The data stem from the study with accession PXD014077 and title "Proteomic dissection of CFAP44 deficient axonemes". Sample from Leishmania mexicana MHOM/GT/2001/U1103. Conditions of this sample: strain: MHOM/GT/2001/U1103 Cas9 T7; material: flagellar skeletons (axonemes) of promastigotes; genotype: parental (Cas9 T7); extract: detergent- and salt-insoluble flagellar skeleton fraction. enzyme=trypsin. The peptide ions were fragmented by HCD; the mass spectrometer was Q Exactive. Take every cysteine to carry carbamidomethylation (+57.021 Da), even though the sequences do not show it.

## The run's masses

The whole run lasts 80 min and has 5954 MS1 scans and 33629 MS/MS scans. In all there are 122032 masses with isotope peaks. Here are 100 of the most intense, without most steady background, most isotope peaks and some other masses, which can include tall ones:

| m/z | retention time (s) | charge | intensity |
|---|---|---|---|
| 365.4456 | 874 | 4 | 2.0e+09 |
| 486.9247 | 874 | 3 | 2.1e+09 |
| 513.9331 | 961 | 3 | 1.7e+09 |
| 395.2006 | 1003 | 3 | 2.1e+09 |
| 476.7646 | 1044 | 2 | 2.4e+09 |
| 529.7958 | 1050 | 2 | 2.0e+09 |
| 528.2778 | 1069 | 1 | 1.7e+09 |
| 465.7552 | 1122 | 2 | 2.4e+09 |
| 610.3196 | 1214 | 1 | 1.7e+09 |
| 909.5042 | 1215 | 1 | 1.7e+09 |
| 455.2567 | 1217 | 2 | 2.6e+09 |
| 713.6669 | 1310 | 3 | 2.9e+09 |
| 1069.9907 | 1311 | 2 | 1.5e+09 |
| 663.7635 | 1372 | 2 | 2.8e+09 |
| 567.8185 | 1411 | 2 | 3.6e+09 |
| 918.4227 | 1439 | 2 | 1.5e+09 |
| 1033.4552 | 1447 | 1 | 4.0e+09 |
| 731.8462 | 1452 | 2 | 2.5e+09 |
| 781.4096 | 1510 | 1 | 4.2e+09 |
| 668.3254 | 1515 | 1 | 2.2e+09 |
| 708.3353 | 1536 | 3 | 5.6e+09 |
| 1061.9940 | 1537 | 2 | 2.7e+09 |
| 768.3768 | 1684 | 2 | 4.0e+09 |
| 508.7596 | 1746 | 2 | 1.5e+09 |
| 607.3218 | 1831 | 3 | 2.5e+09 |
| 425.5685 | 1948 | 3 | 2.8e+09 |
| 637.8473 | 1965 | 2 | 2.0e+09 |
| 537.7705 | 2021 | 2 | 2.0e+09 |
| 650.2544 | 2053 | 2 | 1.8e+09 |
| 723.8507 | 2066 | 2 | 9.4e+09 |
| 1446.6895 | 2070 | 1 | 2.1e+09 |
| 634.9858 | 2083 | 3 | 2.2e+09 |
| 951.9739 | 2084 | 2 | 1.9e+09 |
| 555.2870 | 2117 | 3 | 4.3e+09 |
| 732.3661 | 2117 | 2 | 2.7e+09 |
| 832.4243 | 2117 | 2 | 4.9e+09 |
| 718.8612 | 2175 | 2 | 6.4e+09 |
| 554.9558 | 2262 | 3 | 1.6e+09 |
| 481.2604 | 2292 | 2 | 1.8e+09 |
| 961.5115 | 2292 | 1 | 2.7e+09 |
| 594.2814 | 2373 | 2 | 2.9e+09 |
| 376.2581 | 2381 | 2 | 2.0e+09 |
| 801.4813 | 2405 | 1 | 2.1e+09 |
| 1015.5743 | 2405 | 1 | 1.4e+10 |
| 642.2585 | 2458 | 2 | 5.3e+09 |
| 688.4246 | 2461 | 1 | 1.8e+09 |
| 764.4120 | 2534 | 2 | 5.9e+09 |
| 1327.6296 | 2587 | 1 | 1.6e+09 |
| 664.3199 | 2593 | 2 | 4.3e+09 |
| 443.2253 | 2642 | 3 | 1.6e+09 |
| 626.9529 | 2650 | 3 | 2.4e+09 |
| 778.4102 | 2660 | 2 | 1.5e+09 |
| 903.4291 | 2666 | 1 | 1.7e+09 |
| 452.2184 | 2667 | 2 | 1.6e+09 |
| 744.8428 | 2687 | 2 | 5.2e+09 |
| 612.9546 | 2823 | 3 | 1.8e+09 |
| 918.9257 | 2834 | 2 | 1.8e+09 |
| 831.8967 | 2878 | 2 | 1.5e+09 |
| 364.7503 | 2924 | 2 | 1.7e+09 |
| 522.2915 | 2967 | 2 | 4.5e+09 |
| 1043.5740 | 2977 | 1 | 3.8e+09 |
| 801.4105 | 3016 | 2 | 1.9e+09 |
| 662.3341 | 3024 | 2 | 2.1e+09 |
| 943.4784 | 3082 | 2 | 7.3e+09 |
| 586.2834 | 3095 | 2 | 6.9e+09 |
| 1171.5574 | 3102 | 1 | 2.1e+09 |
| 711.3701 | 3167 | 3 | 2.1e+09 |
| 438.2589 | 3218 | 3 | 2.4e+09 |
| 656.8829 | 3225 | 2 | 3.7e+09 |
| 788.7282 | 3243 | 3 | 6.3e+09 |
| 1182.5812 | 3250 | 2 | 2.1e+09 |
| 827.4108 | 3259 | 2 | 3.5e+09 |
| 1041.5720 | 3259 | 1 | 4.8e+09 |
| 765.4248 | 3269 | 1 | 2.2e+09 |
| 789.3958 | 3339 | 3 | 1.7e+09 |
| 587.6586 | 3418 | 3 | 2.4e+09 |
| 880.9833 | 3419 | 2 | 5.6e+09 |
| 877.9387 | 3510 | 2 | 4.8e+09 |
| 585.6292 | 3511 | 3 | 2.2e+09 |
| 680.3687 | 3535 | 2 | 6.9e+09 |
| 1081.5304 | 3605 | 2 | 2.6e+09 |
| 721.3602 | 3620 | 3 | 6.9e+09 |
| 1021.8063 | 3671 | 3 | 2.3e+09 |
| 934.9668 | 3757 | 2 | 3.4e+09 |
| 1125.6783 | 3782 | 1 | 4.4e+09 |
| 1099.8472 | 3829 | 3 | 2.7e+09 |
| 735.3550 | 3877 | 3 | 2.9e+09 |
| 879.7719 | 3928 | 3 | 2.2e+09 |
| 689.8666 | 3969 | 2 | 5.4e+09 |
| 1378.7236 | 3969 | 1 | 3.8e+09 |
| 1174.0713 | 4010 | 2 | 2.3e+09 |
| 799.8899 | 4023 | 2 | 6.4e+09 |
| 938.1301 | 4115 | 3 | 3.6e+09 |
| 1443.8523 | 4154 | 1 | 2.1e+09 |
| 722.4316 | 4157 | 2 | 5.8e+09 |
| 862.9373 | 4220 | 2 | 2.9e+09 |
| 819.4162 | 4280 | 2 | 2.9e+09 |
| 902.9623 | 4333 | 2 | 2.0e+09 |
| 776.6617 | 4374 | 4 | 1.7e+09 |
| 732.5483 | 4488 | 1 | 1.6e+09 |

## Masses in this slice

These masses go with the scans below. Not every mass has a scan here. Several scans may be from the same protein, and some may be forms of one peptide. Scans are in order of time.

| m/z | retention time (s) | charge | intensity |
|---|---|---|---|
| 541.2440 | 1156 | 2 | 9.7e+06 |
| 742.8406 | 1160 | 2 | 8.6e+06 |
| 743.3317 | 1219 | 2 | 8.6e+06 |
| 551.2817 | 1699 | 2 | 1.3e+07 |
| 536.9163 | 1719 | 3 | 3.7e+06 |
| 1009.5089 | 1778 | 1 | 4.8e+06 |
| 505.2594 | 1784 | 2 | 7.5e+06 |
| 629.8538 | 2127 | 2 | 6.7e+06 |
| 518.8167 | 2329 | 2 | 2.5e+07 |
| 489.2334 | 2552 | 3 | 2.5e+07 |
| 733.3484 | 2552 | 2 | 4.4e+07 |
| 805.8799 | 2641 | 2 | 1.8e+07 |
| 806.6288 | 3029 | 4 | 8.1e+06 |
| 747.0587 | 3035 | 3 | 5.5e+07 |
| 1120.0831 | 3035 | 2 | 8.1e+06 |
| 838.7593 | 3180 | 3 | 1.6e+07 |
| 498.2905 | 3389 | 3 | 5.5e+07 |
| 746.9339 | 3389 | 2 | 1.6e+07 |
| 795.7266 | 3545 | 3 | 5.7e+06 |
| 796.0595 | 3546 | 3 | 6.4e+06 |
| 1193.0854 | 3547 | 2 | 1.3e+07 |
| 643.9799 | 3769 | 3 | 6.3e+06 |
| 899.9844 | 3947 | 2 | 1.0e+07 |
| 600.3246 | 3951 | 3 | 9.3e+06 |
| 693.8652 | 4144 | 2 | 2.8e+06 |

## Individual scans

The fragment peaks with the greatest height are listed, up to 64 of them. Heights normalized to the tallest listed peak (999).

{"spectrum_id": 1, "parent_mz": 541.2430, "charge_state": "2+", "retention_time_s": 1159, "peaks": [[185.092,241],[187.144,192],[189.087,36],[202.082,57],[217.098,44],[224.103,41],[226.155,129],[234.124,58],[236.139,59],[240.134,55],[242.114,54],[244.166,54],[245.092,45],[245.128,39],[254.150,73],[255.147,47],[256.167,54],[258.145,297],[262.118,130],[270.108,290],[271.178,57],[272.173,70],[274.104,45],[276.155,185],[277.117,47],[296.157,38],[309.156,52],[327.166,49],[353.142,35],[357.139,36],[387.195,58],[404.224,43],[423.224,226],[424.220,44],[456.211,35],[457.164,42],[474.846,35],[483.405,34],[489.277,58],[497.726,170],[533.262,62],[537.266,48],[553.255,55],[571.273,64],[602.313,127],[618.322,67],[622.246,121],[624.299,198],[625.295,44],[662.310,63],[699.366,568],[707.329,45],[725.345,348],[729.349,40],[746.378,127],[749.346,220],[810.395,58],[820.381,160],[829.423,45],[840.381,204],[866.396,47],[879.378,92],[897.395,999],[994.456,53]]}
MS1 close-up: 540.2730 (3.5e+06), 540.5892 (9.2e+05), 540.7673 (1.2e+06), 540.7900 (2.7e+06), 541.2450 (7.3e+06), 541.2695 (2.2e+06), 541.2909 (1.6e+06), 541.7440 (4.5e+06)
Proposed sequence: SPGDTSNFEK (very high, 99%)
Annotated peaks: {"276.155": "y2+", "423.224": "y3+", "537.266": "y4+", "624.299": "y5+", "725.345": "y6+", "897.395": "y8+", "497.726": "y9++", "185.092": "b2+", "242.114": "b3+", "357.139": "b4+", "258.145": "y2-H2O+", "707.329": "y6-H2O+", "879.378": "y8-H2O+", "224.103": "b3-H2O+", "189.087": "internal TS", "202.082": "internal SN", "234.124": "internal NF-CO", "262.118": "internal NF", "270.108": "internal PGD", "274.104": "internal GDT", "277.117": "internal FE"}

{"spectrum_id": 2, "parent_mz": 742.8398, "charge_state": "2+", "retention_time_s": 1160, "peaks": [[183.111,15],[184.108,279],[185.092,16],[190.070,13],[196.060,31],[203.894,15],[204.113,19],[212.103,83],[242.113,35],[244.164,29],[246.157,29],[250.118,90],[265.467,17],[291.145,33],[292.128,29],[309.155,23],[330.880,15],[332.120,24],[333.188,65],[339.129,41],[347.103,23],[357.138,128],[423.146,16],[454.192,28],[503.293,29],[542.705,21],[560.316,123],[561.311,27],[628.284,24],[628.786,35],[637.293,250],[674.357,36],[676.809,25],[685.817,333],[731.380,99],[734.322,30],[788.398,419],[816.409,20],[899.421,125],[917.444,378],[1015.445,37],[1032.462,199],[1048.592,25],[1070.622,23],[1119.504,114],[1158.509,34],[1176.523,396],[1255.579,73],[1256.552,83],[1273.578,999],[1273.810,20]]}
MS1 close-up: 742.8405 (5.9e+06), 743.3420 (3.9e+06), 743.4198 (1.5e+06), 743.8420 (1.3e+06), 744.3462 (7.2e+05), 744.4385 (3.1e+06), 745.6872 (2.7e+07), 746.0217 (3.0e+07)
Proposed sequence: NPPGSDEGGNGGLSAR (very high, 99%)
Annotated peaks: {"246.157": "y2+", "333.188": "y3+", "503.293": "y5+", "560.316": "y6+", "674.357": "y7+", "731.380": "y8+", "788.398": "y9+", "917.444": "y10+", "1032.462": "y11+", "1119.504": "y12+", "1176.523": "y13+", "1273.578": "y14+", "637.293": "y14++", "685.817": "y15++", "212.103": "b2+", "309.155": "b3+", "1015.445": "y11-NH3+", "1158.509": "y13-H2O+", "1256.552": "y14-NH3+", "628.284": "y14-H2O++", "676.809": "y15-H2O++", "291.145": "b3-H2O+", "292.128": "b3-NH3+", "184.108": "a2+", "734.322": "prec-NH3++", "242.113": "internal PGS", "357.138": "internal PGSD", "454.192": "internal PPGSD", "628.786": "y14-H2O++ isotope"}

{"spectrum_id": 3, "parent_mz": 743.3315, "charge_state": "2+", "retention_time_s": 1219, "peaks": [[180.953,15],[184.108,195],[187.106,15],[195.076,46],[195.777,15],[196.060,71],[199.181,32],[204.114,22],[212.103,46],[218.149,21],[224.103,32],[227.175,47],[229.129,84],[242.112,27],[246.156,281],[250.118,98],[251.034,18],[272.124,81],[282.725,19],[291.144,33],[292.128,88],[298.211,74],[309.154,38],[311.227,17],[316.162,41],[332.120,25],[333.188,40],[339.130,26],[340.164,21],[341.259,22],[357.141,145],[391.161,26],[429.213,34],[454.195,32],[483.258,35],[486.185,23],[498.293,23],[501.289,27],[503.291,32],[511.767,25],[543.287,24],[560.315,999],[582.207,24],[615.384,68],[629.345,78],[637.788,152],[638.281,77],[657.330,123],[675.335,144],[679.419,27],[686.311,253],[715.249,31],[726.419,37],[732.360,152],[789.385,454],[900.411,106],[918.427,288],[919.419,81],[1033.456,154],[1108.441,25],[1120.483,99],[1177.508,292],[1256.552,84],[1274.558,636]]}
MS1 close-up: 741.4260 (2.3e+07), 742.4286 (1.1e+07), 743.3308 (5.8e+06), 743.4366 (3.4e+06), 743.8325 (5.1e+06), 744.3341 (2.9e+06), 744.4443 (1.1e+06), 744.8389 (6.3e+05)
Relative to scan 2, this peptide measures about 0.98 Da heavier. Recurring here: scan 2's b2+, b3+, y2+, y3+, y5+ and y6+. Moved by the same mass: scan 2's y7+ to 675.335, y8+ to 732.360, y9+ to 789.385, y10+ to 918.427, y11+ to 1033.456.
Proposed sequence: NPPGSDEGGN(+0.98)GGLSAR (very high, 99%)
Annotated peaks: {"246.156": "y2+", "333.188": "y3+", "503.291": "y5+", "560.315": "y6+", "675.335": "y7+", "732.360": "y8+", "789.385": "y9+", "918.427": "y10+", "1033.456": "y11+", "1120.483": "y12+", "1177.508": "y13+", "1274.558": "y14+", "637.788": "y14++", "686.311": "y15++", "212.103": "b2+", "309.154": "b3+", "229.129": "y2-NH3+", "316.162": "y3-NH3+", "543.287": "y6-NH3+", "657.330": "y7-H2O+", "900.411": "y10-H2O+", "1256.552": "y14-H2O+", "195.076": "b2-NH3+", "291.144": "b3-H2O+", "292.128": "b3-NH3+", "184.108": "a2+", "224.103": "internal PGS-H2O", "242.112": "internal PGS", "357.141": "internal PGSD", "454.195": "internal PPGSD", "486.185": "internal PGSDE"}

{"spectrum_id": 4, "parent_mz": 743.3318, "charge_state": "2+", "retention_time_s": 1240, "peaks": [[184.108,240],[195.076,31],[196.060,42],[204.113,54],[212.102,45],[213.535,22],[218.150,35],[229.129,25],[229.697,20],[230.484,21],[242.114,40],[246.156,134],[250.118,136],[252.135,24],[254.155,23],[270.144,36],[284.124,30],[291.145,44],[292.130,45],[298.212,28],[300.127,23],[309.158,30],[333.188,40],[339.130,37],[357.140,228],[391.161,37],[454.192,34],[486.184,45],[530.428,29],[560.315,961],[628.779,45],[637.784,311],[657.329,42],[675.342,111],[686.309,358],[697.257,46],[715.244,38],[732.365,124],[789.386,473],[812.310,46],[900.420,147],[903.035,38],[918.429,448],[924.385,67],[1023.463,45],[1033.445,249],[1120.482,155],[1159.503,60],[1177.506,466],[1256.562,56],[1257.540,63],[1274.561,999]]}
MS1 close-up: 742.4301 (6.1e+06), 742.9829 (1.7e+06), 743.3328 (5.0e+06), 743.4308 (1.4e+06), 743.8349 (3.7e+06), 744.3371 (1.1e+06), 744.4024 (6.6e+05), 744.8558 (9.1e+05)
Same precursor as scan 3 and at about the same time. Recurring here: scan 3's y9+, y10+, y11+, y12+, y13+, y14+, y14++ and y15++.
Proposed sequence: NPPGSDEGGN(+0.98)GGLSAR (very high, 99%)
Annotated peaks: {"246.156": "y2+", "333.188": "y3+", "560.315": "y6+", "675.342": "y7+", "732.365": "y8+", "789.386": "y9+", "918.429": "y10+", "1033.445": "y11+", "1120.482": "y12+", "1177.506": "y13+", "1274.561": "y14+", "637.784": "y14++", "686.309": "y15++", "212.102": "b2+", "309.158": "b3+", "229.129": "y2-NH3+", "657.329": "y7-H2O+", "900.420": "y10-H2O+", "1159.503": "y13-H2O+", "1256.562": "y14-H2O+", "1257.540": "y14-NH3+", "628.779": "y14-H2O++", "195.076": "b2-NH3+", "291.145": "b3-H2O+", "292.130": "b3-NH3+", "184.108": "a2+", "242.114": "internal PGS", "252.135": "internal PPG", "357.140": "internal PGSD", "454.192": "internal PPGSD", "486.184": "internal PGSDE"}

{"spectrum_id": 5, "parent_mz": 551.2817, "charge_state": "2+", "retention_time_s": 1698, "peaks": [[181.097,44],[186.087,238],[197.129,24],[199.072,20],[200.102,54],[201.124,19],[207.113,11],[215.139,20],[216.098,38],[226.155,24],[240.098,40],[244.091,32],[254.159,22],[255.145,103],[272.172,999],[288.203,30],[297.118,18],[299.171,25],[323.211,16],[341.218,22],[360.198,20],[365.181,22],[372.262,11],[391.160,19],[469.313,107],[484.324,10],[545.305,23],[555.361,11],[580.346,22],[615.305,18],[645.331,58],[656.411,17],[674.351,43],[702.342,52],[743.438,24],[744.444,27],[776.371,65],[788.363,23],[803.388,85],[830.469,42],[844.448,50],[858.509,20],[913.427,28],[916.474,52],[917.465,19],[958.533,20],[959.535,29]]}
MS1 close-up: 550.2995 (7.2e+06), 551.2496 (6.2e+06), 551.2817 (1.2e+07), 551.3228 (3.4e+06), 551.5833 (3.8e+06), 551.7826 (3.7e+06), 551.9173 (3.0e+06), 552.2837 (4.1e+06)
Proposed sequence: GQLTSIDDPR (very high, 99%)
Annotated peaks: {"272.172": "y2+", "615.305": "y5+", "702.342": "y6+", "803.388": "y7+", "916.474": "y8+", "186.087": "b2+", "299.171": "b3+", "254.159": "y2-H2O+", "255.145": "y2-NH3+", "197.129": "internal LT-H2O", "201.124": "internal SI", "215.139": "internal LT"}

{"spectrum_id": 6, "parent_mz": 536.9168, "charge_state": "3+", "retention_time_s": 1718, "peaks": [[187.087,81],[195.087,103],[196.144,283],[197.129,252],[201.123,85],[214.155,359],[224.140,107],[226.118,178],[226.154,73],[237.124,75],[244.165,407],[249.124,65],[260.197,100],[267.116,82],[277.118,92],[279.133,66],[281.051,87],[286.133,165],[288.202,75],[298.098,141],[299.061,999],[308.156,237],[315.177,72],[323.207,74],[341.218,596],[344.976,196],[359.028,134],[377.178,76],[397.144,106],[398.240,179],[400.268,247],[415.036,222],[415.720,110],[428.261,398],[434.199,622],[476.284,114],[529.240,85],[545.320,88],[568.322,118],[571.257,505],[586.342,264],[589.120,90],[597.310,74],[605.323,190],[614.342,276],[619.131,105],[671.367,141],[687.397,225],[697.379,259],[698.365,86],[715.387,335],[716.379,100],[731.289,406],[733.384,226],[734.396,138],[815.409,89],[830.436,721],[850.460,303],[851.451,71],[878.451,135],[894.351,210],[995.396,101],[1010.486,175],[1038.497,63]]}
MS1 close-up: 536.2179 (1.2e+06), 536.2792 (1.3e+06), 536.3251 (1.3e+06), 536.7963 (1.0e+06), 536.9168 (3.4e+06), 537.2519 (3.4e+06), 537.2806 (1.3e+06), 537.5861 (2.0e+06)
Proposed sequence: RGTLWTYCHGSDR (very high, 99%)
Annotated peaks: {"377.178": "y3+", "434.199": "y4+", "571.257": "y5+", "286.133": "y5++", "731.289": "y6+", "894.351": "y7+", "995.396": "y8+", "315.177": "b3+", "428.261": "b4+", "614.342": "b5+", "715.387": "b6+", "878.451": "b7+", "597.310": "b5-NH3+", "697.379": "b6-H2O+", "698.365": "b6-NH3+", "400.268": "a4+", "586.342": "a5+", "687.397": "a6+", "850.460": "a7+", "397.144": "internal HGSD"}
Looks chimeric with: QLPQETSLR (2+, m/z 536.29): y2+ 288.202, y4+ 476.284, y5+ 605.323, y6+ 733.384, y7+ 830.436

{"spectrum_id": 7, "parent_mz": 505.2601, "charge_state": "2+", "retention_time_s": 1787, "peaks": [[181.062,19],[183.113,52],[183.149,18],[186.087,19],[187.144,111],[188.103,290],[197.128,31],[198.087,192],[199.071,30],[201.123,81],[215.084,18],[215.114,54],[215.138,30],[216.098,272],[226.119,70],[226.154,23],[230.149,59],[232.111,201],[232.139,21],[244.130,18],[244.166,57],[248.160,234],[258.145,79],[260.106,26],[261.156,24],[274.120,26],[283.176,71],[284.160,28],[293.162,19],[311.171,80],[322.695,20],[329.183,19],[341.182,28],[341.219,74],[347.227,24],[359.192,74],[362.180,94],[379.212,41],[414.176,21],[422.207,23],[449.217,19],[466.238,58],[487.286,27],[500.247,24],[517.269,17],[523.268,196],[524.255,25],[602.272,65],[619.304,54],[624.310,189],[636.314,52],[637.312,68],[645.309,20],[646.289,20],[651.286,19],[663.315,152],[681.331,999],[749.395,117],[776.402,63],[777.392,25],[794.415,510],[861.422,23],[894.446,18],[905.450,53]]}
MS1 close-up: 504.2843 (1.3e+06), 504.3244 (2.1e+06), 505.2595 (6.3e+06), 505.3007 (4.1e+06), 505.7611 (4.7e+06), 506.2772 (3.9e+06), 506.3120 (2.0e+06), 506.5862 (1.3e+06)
Proposed sequence: NTLGTGSFGR (high, 90%)
Annotated peaks: {"232.139": "y2+", "379.212": "y3+", "466.238": "y4+", "523.268": "y5+", "624.310": "y6+", "681.331": "y7+", "794.415": "y8+", "216.098": "b2+", "329.183": "b3+", "215.114": "y2-NH3+", "362.180": "y3-NH3+", "449.217": "y4-NH3+", "663.315": "y7-H2O+", "776.402": "y8-H2O+", "777.392": "y8-NH3+", "198.087": "b2-H2O+", "199.071": "b2-NH3+", "311.171": "b3-H2O+", "188.103": "a2+", "187.144": "internal TL-CO", "197.128": "internal TL-H2O", "215.138": "internal TL"}

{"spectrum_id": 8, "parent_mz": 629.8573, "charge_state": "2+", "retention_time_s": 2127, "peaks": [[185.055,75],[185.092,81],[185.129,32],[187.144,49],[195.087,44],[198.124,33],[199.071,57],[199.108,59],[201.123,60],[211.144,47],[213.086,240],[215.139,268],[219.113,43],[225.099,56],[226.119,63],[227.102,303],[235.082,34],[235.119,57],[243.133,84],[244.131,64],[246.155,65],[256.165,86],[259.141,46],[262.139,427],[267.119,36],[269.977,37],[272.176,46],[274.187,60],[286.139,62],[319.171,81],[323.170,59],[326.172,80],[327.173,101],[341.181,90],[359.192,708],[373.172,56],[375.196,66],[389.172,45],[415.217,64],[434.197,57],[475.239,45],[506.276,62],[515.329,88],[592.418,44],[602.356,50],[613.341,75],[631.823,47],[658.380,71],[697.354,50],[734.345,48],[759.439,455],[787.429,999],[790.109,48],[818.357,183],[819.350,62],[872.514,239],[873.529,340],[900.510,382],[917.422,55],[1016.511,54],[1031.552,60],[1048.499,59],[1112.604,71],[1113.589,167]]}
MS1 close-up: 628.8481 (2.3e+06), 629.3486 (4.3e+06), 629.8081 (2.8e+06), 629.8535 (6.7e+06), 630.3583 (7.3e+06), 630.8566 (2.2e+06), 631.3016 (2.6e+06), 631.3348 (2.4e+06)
Proposed sequence: RTLLSSELPDK (low, 40%)
Annotated peaks: {"262.139": "y2+", "359.192": "y3+", "658.380": "b6+", "787.429": "b7+", "900.510": "b8+", "1112.604": "b10+", "244.131": "y2-H2O+", "341.181": "y3-H2O+", "759.439": "a7+", "872.514": "a8+", "326.172": "internal LPD"}

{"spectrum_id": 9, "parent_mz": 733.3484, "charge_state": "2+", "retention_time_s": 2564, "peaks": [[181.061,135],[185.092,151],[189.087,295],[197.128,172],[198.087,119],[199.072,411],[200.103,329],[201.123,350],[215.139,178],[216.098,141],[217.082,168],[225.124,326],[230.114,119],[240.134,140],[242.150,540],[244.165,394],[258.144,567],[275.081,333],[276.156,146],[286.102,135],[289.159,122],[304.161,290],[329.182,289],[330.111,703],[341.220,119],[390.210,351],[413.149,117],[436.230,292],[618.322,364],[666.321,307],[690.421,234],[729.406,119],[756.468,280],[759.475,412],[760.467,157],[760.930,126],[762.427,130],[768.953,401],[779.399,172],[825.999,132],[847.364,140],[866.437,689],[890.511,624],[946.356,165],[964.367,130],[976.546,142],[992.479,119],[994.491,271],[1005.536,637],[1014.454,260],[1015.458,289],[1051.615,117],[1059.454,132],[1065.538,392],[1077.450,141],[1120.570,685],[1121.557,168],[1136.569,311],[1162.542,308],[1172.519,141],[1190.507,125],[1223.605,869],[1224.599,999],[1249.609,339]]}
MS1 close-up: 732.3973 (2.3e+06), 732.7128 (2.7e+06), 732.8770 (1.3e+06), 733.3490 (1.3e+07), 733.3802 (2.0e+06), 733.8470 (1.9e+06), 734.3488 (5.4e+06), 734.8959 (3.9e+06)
Proposed sequence: ESEDDMTRLLEK (very high, 99%)
Annotated peaks: {"276.156": "y2+", "759.475": "y6+", "890.511": "y7+", "1005.536": "y8+", "1120.570": "y9+", "1249.609": "y10+", "217.082": "b2+", "964.367": "b8+", "1077.450": "b9+", "258.144": "y2-H2O+", "199.072": "b2-H2O+", "946.356": "b8-H2O+", "1172.519": "b10-H2O+", "189.087": "a2+"}

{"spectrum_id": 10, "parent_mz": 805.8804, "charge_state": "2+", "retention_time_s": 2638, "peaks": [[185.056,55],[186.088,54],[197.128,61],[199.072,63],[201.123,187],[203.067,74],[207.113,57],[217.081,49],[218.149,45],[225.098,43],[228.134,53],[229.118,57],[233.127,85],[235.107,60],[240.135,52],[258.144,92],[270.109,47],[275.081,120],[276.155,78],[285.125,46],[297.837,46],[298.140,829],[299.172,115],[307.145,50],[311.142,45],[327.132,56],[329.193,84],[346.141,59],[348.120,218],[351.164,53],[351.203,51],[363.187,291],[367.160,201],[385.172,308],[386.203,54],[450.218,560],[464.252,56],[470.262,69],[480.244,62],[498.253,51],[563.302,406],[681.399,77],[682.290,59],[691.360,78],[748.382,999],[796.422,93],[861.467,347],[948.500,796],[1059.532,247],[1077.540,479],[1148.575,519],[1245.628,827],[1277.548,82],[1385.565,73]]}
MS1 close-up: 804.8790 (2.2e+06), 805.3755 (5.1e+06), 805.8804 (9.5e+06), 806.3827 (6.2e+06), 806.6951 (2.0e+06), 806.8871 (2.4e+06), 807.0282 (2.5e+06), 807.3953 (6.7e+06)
Proposed sequence: DSYPAESLGQLSSEK (very high, 99%)
Annotated peaks: {"276.155": "y2+", "363.187": "y3+", "450.218": "y4+", "563.302": "y5+", "691.360": "y6+", "748.382": "y7+", "861.467": "y8+", "948.500": "y9+", "1077.540": "y10+", "1148.575": "y11+", "1245.628": "y12+", "203.067": "b2+", "258.144": "y2-H2O+", "1059.532": "y10-H2O+", "185.056": "b2-H2O+", "348.120": "b3-H2O+", "186.088": "internal GQ", "199.072": "internal ES-H2O", "201.123": "internal SL", "217.081": "internal ES", "298.140": "internal PAE", "299.172": "internal LGQ", "385.172": "internal PAES", "386.203": "internal SLGQ", "498.253": "internal PAESL"}

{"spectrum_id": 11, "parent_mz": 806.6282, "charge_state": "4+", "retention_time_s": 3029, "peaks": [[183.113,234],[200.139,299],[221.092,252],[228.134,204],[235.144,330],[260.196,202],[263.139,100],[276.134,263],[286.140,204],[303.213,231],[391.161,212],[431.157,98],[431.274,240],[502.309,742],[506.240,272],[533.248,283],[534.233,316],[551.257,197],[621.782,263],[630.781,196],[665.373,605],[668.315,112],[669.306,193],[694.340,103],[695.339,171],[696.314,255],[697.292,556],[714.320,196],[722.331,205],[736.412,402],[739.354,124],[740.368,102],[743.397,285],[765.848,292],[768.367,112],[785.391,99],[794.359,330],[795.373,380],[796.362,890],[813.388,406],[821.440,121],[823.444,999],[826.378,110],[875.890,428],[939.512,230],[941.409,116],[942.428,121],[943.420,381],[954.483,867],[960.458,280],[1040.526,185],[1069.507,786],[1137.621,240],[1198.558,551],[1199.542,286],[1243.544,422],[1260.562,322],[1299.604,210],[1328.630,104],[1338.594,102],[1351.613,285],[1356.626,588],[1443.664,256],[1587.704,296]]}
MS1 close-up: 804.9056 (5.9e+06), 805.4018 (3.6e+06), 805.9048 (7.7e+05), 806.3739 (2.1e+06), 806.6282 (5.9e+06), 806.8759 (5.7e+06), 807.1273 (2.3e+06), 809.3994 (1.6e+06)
Proposed sequence: QVEGHYVFQDGLVYGSSGTEDMSAYAQRK at M+1 (very high, 99%)
Annotated peaks: {"303.213": "y2+", "431.274": "y3+", "502.309": "y4+", "665.373": "y5+", "736.412": "y6+", "823.444": "y7+", "954.483": "y8+", "1069.507": "y9+", "1198.558": "y10+", "1299.604": "y11+", "1356.626": "y12+", "1443.664": "y13+", "722.331": "y13++", "765.848": "y14++", "1587.704": "y15+", "794.359": "y15++", "875.890": "y16++", "228.134": "b2+", "551.257": "b5+", "276.134": "b5++", "714.320": "b6+", "813.388": "b7+", "960.458": "b8+", "1260.562": "b11+", "630.781": "b11++", "1338.594": "y12-H2O+", "533.248": "b5-H2O+", "534.233": "b5-NH3+", "696.314": "b6-H2O+", "697.292": "b6-NH3+", "795.373": "b7-H2O+", "796.362": "b7-NH3+", "943.420": "b8-NH3+", "1243.544": "b11-NH3+", "621.782": "b11-H2O++", "200.139": "a2+", "785.391": "a7+", "221.092": "internal YG", "235.144": "internal YV-CO", "263.139": "internal YV", "286.140": "internal VEG", "391.161": "internal FQD"}

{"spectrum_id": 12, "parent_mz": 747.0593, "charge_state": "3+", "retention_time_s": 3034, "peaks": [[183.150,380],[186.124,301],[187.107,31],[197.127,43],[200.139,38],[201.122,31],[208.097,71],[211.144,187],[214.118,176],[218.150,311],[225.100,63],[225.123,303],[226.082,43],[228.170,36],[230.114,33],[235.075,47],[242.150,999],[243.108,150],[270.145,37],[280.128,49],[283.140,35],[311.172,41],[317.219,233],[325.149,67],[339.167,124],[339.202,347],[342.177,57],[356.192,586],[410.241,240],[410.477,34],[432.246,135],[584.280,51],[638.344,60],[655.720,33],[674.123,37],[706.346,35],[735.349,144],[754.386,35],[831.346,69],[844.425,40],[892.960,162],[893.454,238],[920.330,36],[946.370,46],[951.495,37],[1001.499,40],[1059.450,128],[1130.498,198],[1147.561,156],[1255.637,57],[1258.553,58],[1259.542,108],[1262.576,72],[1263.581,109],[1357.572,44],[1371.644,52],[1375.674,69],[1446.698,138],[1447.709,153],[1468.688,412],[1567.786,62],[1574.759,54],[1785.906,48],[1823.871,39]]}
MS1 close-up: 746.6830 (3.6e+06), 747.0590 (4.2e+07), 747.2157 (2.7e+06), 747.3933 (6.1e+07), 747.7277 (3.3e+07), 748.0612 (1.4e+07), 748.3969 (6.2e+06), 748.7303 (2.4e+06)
Proposed sequence: LQNVPLQALDEERDSVDVAK (very high, 99%)
Annotated peaks: {"218.150": "y2+", "317.219": "y3+", "432.246": "y4+", "1147.561": "y10+", "1262.576": "y11+", "1375.674": "y12+", "1446.698": "y13+", "1574.759": "y14+", "844.425": "y15++", "892.960": "y16++", "242.150": "b2+", "356.192": "b3+", "200.139": "y2-H2O+", "201.122": "y2-NH3+", "1001.499": "y9-NH3+", "225.123": "b2-NH3+", "339.167": "b3-NH3+", "183.150": "internal PL-CO", "186.124": "internal NV-CO", "187.107": "internal SV", "197.127": "internal VP", "211.144": "internal PL", "214.118": "internal NV", "243.108": "internal QN", "311.172": "internal NVP", "339.202": "internal PLQ", "342.177": "internal QNV", "410.241": "internal PLQA", "893.454": "y16++ isotope", "1263.581": "y11+ isotope", "1447.709": "y13+ isotope"}

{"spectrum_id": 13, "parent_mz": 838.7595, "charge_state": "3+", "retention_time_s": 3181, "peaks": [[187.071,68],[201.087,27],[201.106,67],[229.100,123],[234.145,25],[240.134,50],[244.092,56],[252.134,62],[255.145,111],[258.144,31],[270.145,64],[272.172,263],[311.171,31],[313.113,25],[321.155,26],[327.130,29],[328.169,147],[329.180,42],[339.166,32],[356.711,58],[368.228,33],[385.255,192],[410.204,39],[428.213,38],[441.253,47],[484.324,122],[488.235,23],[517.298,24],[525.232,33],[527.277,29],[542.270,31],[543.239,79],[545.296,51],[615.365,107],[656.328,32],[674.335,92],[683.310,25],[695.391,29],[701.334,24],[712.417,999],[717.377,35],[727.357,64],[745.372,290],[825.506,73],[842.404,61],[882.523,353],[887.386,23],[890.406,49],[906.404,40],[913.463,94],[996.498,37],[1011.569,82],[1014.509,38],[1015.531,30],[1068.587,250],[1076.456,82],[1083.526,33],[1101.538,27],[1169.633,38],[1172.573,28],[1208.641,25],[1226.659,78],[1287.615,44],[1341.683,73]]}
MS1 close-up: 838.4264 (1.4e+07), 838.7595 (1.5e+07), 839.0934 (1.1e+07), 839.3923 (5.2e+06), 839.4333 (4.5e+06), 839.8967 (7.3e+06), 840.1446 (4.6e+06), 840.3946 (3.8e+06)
Proposed sequence: KESTVEAPATSADGTGEGLPMVLPR at M+1 (very high, 99%)
Annotated peaks: {"272.172": "y2+", "385.255": "y3+", "484.324": "y4+", "615.365": "y5+", "712.417": "y6+", "356.711": "y6++", "825.506": "y7+", "882.523": "y8+", "1011.569": "y9+", "1068.587": "y10+", "1169.633": "y11+", "1226.659": "y12+", "1341.683": "y13+", "258.144": "b2+", "545.296": "b5+", "674.335": "b6+", "745.372": "b7+", "913.463": "b9+", "1014.509": "b10+", "1101.538": "b11+", "1172.573": "b12+", "1287.615": "b13+", "255.145": "y2-NH3+", "368.228": "y3-NH3+", "695.391": "y6-NH3+", "1208.641": "y12-H2O+", "240.134": "b2-H2O+", "428.213": "b4-H2O+", "527.277": "b5-H2O+", "656.328": "b6-H2O+", "727.357": "b7-H2O+", "996.498": "b10-H2O+", "1083.526": "b11-H2O+", "542.270": "b11-H2O++", "517.298": "a5+", "717.377": "a7+", "187.071": "internal AD", "201.087": "internal EA", "201.106": "internal PM-CO", "229.100": "internal PM", "244.092": "internal ADG", "252.134": "internal PAT-H2O", "270.145": "internal PAT", "328.169": "internal PMV", "441.253": "internal LPMV", "543.239": "internal PATSAD"}

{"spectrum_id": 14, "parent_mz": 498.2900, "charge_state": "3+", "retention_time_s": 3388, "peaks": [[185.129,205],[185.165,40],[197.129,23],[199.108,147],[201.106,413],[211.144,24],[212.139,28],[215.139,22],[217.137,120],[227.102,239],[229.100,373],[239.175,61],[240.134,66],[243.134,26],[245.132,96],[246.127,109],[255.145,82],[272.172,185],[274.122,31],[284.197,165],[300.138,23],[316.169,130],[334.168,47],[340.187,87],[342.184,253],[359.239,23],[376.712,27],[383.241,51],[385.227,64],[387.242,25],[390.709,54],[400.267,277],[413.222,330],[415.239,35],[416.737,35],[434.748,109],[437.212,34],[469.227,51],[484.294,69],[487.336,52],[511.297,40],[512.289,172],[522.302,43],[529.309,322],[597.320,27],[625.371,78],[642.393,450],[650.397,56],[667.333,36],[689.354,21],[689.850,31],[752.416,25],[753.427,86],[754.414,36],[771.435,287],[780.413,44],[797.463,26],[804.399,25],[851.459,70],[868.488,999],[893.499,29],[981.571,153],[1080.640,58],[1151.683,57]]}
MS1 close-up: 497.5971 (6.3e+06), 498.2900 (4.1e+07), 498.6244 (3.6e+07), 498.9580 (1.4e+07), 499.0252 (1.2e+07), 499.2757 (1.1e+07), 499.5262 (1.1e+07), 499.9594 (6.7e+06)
Proposed sequence: PMLAVLPEIEKPR (very high, 99%)
Annotated peaks: {"272.172": "y2+", "400.267": "y3+", "529.309": "y4+", "642.393": "y5+", "771.435": "y6+", "868.488": "y7+", "434.748": "y7++", "981.571": "y8+", "1080.640": "y9+", "1151.683": "y10+", "229.100": "b2+", "342.184": "b3+", "413.222": "b4+", "512.289": "b5+", "625.371": "b6+", "255.145": "y2-NH3+", "383.241": "y3-NH3+", "511.297": "y4-H2O+", "753.427": "y6-H2O+", "754.414": "y6-NH3+", "201.106": "a2+", "385.227": "a4+", "484.294": "a5+", "185.129": "internal LA", "199.108": "internal PE-CO", "211.144": "internal LP", "215.139": "internal EI-CO", "217.137": "internal ML-CO", "227.102": "internal PE", "243.134": "internal EI", "245.132": "internal ML", "284.197": "internal LAV", "316.169": "internal MLA", "340.187": "internal LPE", "415.239": "internal MLAV", "469.227": "internal PEIE", "597.320": "internal PEIEK"}

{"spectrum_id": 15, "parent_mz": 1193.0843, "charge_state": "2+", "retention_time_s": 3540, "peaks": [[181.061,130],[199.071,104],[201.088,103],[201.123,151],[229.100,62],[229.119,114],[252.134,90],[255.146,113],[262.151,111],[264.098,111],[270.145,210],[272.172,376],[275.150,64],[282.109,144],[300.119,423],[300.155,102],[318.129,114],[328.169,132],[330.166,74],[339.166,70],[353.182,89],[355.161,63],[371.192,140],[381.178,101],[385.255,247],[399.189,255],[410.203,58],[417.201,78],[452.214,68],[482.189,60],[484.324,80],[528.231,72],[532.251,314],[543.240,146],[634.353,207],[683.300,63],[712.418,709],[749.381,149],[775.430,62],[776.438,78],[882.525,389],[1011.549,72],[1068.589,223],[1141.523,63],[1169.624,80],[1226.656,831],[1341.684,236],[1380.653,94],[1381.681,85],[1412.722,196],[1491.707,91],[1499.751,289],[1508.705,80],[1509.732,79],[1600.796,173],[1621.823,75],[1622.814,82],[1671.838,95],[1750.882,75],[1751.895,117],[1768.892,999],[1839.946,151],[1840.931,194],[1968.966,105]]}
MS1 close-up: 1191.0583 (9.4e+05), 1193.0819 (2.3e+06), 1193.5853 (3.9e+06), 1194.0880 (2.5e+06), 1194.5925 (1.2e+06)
Proposed sequence: ESTVEAPATSADGTGEGLPMVLPR (very high, 99%)
Annotated peaks: {"272.172": "y2+", "385.255": "y3+", "484.324": "y4+", "712.418": "y6+", "882.525": "y8+", "1068.589": "y10+", "1169.624": "y11+", "1226.656": "y12+", "1341.684": "y13+", "1412.722": "y14+", "1499.751": "y15+", "1600.796": "y16+", "1671.838": "y17+", "1768.892": "y18+", "1968.966": "y20+", "318.129": "b3+", "417.201": "b4+", "255.146": "y2-NH3+", "1750.882": "y18-H2O+", "199.071": "b2-H2O+", "300.119": "b3-H2O+", "399.189": "b4-H2O+", "528.231": "b5-H2O+", "201.088": "internal EA", "201.123": "internal TV", "229.100": "internal PM", "229.119": "internal VE", "252.134": "internal PAT-H2O", "270.145": "internal PAT", "300.155": "internal VEA", "328.169": "internal PMV", "330.166": "internal TVE", "543.240": "internal PATSAD", "1751.895": "y18-H2O+ isotope"}

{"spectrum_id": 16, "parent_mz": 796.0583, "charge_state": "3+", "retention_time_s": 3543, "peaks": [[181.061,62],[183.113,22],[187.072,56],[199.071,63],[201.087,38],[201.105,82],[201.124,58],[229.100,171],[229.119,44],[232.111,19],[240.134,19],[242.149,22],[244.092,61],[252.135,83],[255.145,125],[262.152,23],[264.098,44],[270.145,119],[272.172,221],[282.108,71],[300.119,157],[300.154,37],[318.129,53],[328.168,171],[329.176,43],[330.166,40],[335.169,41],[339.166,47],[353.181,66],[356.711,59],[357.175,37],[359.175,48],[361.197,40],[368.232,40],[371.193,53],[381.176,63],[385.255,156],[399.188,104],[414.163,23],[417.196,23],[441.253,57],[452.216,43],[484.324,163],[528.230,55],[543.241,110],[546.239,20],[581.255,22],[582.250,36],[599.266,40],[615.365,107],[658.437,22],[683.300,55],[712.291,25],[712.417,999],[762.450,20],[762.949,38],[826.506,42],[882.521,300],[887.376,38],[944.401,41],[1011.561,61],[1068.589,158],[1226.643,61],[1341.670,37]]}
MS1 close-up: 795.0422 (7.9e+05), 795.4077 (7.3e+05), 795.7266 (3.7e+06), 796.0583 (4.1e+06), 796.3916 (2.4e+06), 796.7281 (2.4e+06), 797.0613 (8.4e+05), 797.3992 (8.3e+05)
Proposed sequence: ESTVEAPATSADGTGEGLPMVLPR at M+1 (very high, 99%)
Annotated peaks: {"272.172": "y2+", "385.255": "y3+", "484.324": "y4+", "615.365": "y5+", "712.417": "y6+", "356.711": "y6++", "882.521": "y8+", "1011.561": "y9+", "1068.589": "y10+", "1226.643": "y12+", "1341.670": "y13+", "318.129": "b3+", "417.196": "b4+", "546.239": "b5+", "255.145": "y2-NH3+", "368.232": "y3-NH3+", "199.071": "b2-H2O+", "300.119": "b3-H2O+", "399.188": "b4-H2O+", "528.230": "b5-H2O+", "599.266": "b6-H2O+", "183.113": "internal TV-H2O", "187.072": "internal AD", "201.087": "internal EA", "201.105": "internal PM-CO", "201.124": "internal TV", "229.100": "internal PM", "229.119": "internal VE", "240.134": "internal APA", "244.092": "internal ADG", "252.135": "internal PAT-H2O", "270.145": "internal PAT", "300.154": "internal VEA", "328.168": "internal PMV", "330.166": "internal TVE", "357.175": "internal PATS", "441.253": "internal LPMV", "543.241": "internal PATSAD"}

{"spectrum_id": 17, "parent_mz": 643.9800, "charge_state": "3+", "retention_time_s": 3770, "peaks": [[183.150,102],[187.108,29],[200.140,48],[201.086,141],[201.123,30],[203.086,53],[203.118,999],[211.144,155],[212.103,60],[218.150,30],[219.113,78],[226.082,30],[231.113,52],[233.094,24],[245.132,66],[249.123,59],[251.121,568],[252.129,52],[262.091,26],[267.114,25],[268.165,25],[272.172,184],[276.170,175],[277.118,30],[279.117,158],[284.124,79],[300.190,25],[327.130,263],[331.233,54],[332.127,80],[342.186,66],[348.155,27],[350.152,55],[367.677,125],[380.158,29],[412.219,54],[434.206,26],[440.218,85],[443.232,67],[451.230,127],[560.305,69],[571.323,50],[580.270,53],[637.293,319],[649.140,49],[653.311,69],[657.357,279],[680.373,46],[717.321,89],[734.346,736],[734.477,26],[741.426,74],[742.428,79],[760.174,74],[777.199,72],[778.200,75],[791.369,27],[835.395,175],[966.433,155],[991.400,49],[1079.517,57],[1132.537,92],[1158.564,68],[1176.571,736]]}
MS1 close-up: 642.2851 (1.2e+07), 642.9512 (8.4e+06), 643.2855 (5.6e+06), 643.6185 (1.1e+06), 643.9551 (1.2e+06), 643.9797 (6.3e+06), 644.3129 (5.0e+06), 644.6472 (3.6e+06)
Proposed sequence: FMAEFKPLMTPGEFER (very high, 99%)
Annotated peaks: {"451.230": "y3+", "580.270": "y4+", "637.293": "y5+", "734.346": "y6+", "367.677": "y6++", "835.395": "y7+", "966.433": "y8+", "1079.517": "y9+", "1176.571": "y10+", "279.117": "b2+", "350.152": "b3+", "434.206": "y3-NH3+", "717.321": "y6-NH3+", "1158.564": "y10-H2O+", "251.121": "a2+", "183.150": "internal PL-CO", "201.086": "internal AE", "203.086": "internal MA", "211.144": "internal PL", "233.094": "internal MT", "245.132": "internal LM", "249.123": "internal EF-CO", "276.170": "internal FK", "277.118": "internal EF", "284.124": "internal PGE", "332.127": "internal MAE", "342.186": "internal PLM", "348.155": "internal AEF", "443.232": "internal PLMT"}

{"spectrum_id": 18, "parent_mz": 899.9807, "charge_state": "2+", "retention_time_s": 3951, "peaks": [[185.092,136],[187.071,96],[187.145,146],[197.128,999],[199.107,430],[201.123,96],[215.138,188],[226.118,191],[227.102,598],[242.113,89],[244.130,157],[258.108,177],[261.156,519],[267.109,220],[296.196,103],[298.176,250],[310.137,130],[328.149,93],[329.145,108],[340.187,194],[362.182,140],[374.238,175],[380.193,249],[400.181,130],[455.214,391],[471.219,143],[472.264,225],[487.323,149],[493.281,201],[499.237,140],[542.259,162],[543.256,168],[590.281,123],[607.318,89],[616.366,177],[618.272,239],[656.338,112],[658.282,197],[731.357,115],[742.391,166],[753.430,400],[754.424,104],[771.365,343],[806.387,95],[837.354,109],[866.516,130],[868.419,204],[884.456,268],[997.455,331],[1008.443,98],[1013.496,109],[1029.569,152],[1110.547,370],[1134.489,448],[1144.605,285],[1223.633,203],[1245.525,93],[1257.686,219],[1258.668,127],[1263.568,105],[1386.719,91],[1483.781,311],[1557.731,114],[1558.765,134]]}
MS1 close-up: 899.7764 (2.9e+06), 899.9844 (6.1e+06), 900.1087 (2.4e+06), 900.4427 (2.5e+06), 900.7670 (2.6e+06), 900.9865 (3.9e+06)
Proposed sequence: ITTPELDYIHELINK (very high, 99%)
Annotated peaks: {"261.156": "y2+", "374.238": "y3+", "487.323": "y4+", "616.366": "y5+", "753.430": "y6+", "866.516": "y7+", "1029.569": "y8+", "1144.605": "y9+", "1257.686": "y10+", "1386.719": "y11+", "1483.781": "y12+", "742.391": "y12++", "215.138": "b2+", "244.130": "y2-NH3+", "197.128": "b2-H2O+", "298.176": "b3-H2O+", "187.145": "a2+", "310.137": "internal TPE-H2O", "328.149": "internal TPE", "340.187": "internal PEL", "362.182": "internal IHE-H2O", "380.193": "internal IHE", "455.214": "internal PELD", "543.256": "internal YIHE", "731.357": "internal PELDYI"}

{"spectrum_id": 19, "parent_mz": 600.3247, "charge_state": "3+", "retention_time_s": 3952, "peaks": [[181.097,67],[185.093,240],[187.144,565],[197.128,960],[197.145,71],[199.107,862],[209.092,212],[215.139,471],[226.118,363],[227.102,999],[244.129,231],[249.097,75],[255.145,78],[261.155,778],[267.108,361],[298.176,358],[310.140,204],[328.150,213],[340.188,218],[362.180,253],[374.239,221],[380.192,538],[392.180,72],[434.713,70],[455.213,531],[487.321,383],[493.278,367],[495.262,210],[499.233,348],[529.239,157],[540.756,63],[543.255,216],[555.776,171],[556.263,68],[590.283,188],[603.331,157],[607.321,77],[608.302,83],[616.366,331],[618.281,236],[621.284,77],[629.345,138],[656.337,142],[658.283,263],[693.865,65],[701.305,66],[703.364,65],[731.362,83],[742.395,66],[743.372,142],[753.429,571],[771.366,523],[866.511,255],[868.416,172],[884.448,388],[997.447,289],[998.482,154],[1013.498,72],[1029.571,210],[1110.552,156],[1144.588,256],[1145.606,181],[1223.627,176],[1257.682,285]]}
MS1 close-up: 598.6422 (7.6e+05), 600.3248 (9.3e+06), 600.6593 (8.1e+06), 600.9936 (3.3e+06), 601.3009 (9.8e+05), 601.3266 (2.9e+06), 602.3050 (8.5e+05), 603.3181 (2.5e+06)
Same neutral mass as scan 18, in a different charge state and at about the same time. Recurring here: that scan's y4+, y5+, y6+, y7+, y8+, y9+, y10+ and y12++.
Proposed sequence: ITTPELDYIHELINK (very high, 99%)
Annotated peaks: {"261.155": "y2+", "374.239": "y3+", "487.321": "y4+", "616.366": "y5+", "753.429": "y6+", "866.511": "y7+", "1029.571": "y8+", "1144.588": "y9+", "1257.682": "y10+", "629.345": "y10++", "693.865": "y11++", "742.395": "y12++", "495.262": "y12+++", "215.139": "b2+", "244.129": "y2-NH3+", "197.128": "b2-H2O+", "298.176": "b3-H2O+", "187.144": "a2+", "310.140": "internal TPE-H2O", "328.150": "internal TPE", "340.188": "internal PEL", "362.180": "internal IHE-H2O", "380.192": "internal IHE", "392.180": "internal LDY", "455.213": "internal PELD", "493.278": "internal IHEL", "529.239": "internal DYIH", "543.255": "internal YIHE", "731.362": "internal PELDYI"}

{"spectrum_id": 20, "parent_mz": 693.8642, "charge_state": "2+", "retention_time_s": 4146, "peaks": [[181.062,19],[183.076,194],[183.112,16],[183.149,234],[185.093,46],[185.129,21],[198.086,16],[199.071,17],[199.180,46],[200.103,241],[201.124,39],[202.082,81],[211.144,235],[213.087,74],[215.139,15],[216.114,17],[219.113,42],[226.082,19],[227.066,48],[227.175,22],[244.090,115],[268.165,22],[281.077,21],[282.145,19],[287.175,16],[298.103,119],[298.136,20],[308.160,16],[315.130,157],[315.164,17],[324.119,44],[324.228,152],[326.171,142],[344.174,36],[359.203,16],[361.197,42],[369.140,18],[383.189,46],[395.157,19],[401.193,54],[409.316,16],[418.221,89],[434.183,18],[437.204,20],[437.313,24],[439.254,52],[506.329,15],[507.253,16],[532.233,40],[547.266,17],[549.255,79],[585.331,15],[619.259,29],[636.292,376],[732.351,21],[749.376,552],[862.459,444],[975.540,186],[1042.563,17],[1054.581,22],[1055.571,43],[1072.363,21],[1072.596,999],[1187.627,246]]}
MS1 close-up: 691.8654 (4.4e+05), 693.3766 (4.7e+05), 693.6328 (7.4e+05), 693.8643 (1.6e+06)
Proposed sequence: AQDPLLLSMGWR (very high, 99%)
Annotated peaks: {"361.197": "y2+", "418.221": "y3+", "549.255": "y4+", "636.292": "y5+", "749.376": "y6+", "862.459": "y7+", "975.540": "y8+", "1072.596": "y9+", "1187.627": "y10+", "200.103": "b2+", "315.130": "b3+", "344.174": "y2-NH3+", "401.193": "y3-NH3+", "532.233": "y4-NH3+", "619.259": "y5-NH3+", "732.351": "y6-NH3+", "1054.581": "y9-H2O+", "1055.571": "y9-NH3+", "183.076": "b2-NH3+", "298.103": "b3-NH3+", "395.157": "b4-NH3+", "507.253": "b5-H2O+", "183.112": "internal LS-H2O", "183.149": "internal PL-CO", "185.093": "internal DP-CO", "199.180": "internal LL-CO", "201.124": "internal LS", "211.144": "internal PL", "213.087": "internal DP", "227.175": "internal LL", "244.090": "internal QD", "324.228": "internal PLL", "326.171": "internal DPL", "437.313": "internal PLLL", "439.254": "internal DPLL"}

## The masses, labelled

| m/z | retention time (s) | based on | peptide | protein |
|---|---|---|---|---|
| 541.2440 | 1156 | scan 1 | SPGDTSNFEK | Protein kinase A catalytic subunit isoform 1 (E9B6S9) |
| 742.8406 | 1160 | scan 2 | NPPGSDEGGNGGLSAR | MORN repeat-containing protein 5 (E9AVV9) |
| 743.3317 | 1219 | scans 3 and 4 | NPPGSDEGGN(+0.98)GGLSAR | MORN repeat-containing protein 5 (E9AVV9) |
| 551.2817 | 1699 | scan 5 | GQLTSIDDPR | MORN repeat-containing protein 5 (E9AVV9) |
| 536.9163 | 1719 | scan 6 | RGTLWTYCHGSDR | MORN repeat-containing protein 5 (E9AVV9) |
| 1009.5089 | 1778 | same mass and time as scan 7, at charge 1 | NTLGTGSFGR | Protein kinase A catalytic subunit isoform 1 (E9B6S9) |
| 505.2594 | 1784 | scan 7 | NTLGTGSFGR | Protein kinase A catalytic subunit isoform 1 (E9B6S9) |
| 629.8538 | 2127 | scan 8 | RTLLSSELPDK (only a guess) | ATP-dependent RNA helicase (E9B6T1), if the peptide is right |
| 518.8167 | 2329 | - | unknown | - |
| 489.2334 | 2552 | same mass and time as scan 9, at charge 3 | ESEDDMTRLLEK | Pretranslocation protein, alpha subunit,putative (E9ANP9) |
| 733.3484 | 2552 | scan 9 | ESEDDMTRLLEK | Pretranslocation protein, alpha subunit,putative (E9ANP9) |
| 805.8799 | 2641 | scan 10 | DSYPAESLGQLSSEK | Protein kinase A catalytic subunit isoform 1 (E9B6S9) |
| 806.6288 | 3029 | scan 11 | QVEGHYVFQDGLVYGSSGTEDMSAYAQRK at M+1 | MORN repeat-containing protein 5 (E9AVV9) |
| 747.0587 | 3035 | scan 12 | LQNVPLQALDEERDSVDVAK | ATP-dependent RNA helicase (E9B6T1) |
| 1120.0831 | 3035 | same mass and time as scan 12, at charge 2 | LQNVPLQALDEERDSVDVAK | ATP-dependent RNA helicase (E9B6T1) |
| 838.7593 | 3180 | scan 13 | KESTVEAPATSADGTGEGLPMVLPR at M+1 | MORN repeat-containing protein 5 (E9AVV9) |
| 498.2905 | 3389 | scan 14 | PMLAVLPEIEKPR | Pretranslocation protein, alpha subunit,putative (E9ANP9) |
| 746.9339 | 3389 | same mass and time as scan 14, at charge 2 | PMLAVLPEIEKPR | Pretranslocation protein, alpha subunit,putative (E9ANP9) |
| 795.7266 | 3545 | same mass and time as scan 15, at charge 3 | ESTVEAPATSADGTGEGLPMVLPR | MORN repeat-containing protein 5 (E9AVV9) |
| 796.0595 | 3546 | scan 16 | ESTVEAPATSADGTGEGLPMVLPR at M+1 | MORN repeat-containing protein 5 (E9AVV9) |
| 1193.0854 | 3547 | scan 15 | ESTVEAPATSADGTGEGLPMVLPR | MORN repeat-containing protein 5 (E9AVV9) |
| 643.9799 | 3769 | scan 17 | FMAEFKPLMTPGEFER | Galactokinase-like protein (E9B6F3) |
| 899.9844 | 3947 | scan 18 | ITTPELDYIHELINK | Galactokinase-like protein (E9B6F3) |
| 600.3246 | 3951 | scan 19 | ITTPELDYIHELINK | Galactokinase-like protein (E9B6F3) |
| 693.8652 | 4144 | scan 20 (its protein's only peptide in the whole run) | AQDPLLLSMGWR | Bms1-type G domain-containing protein (E9B007) (rests on one peptide) |

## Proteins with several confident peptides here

- Scans 1, 7 and 10: 3 peptides of Protein kinase A catalytic subunit isoform 1 (LMXM_34_4010, E9B6S9). These scans cover residues 7-21, 66-75 and 339-348 of its 371 residues.
- Scans 2, 3, 4, 5, 6, 11, 13, 15 and 16: 6 peptides of MORN repeat-containing protein 5 (LMXM_22_1270, E9AVV9). These scans cover residues 186-201, 281-322, 358-382 and 396-405 of its 547 residues.
- Scans 9 and 14: 2 peptides of Pretranslocation protein, alpha subunit,putative (LMXM_11_1050, E9ANP9). These scans cover residues 13-25 and 412-423 of its 486 residues.
- Scans 17, 18 and 19: 2 peptides of Galactokinase-like protein (LMXM_34_2740, E9B6F3). These scans cover residues 322-337 and 387-401 of its 476 residues.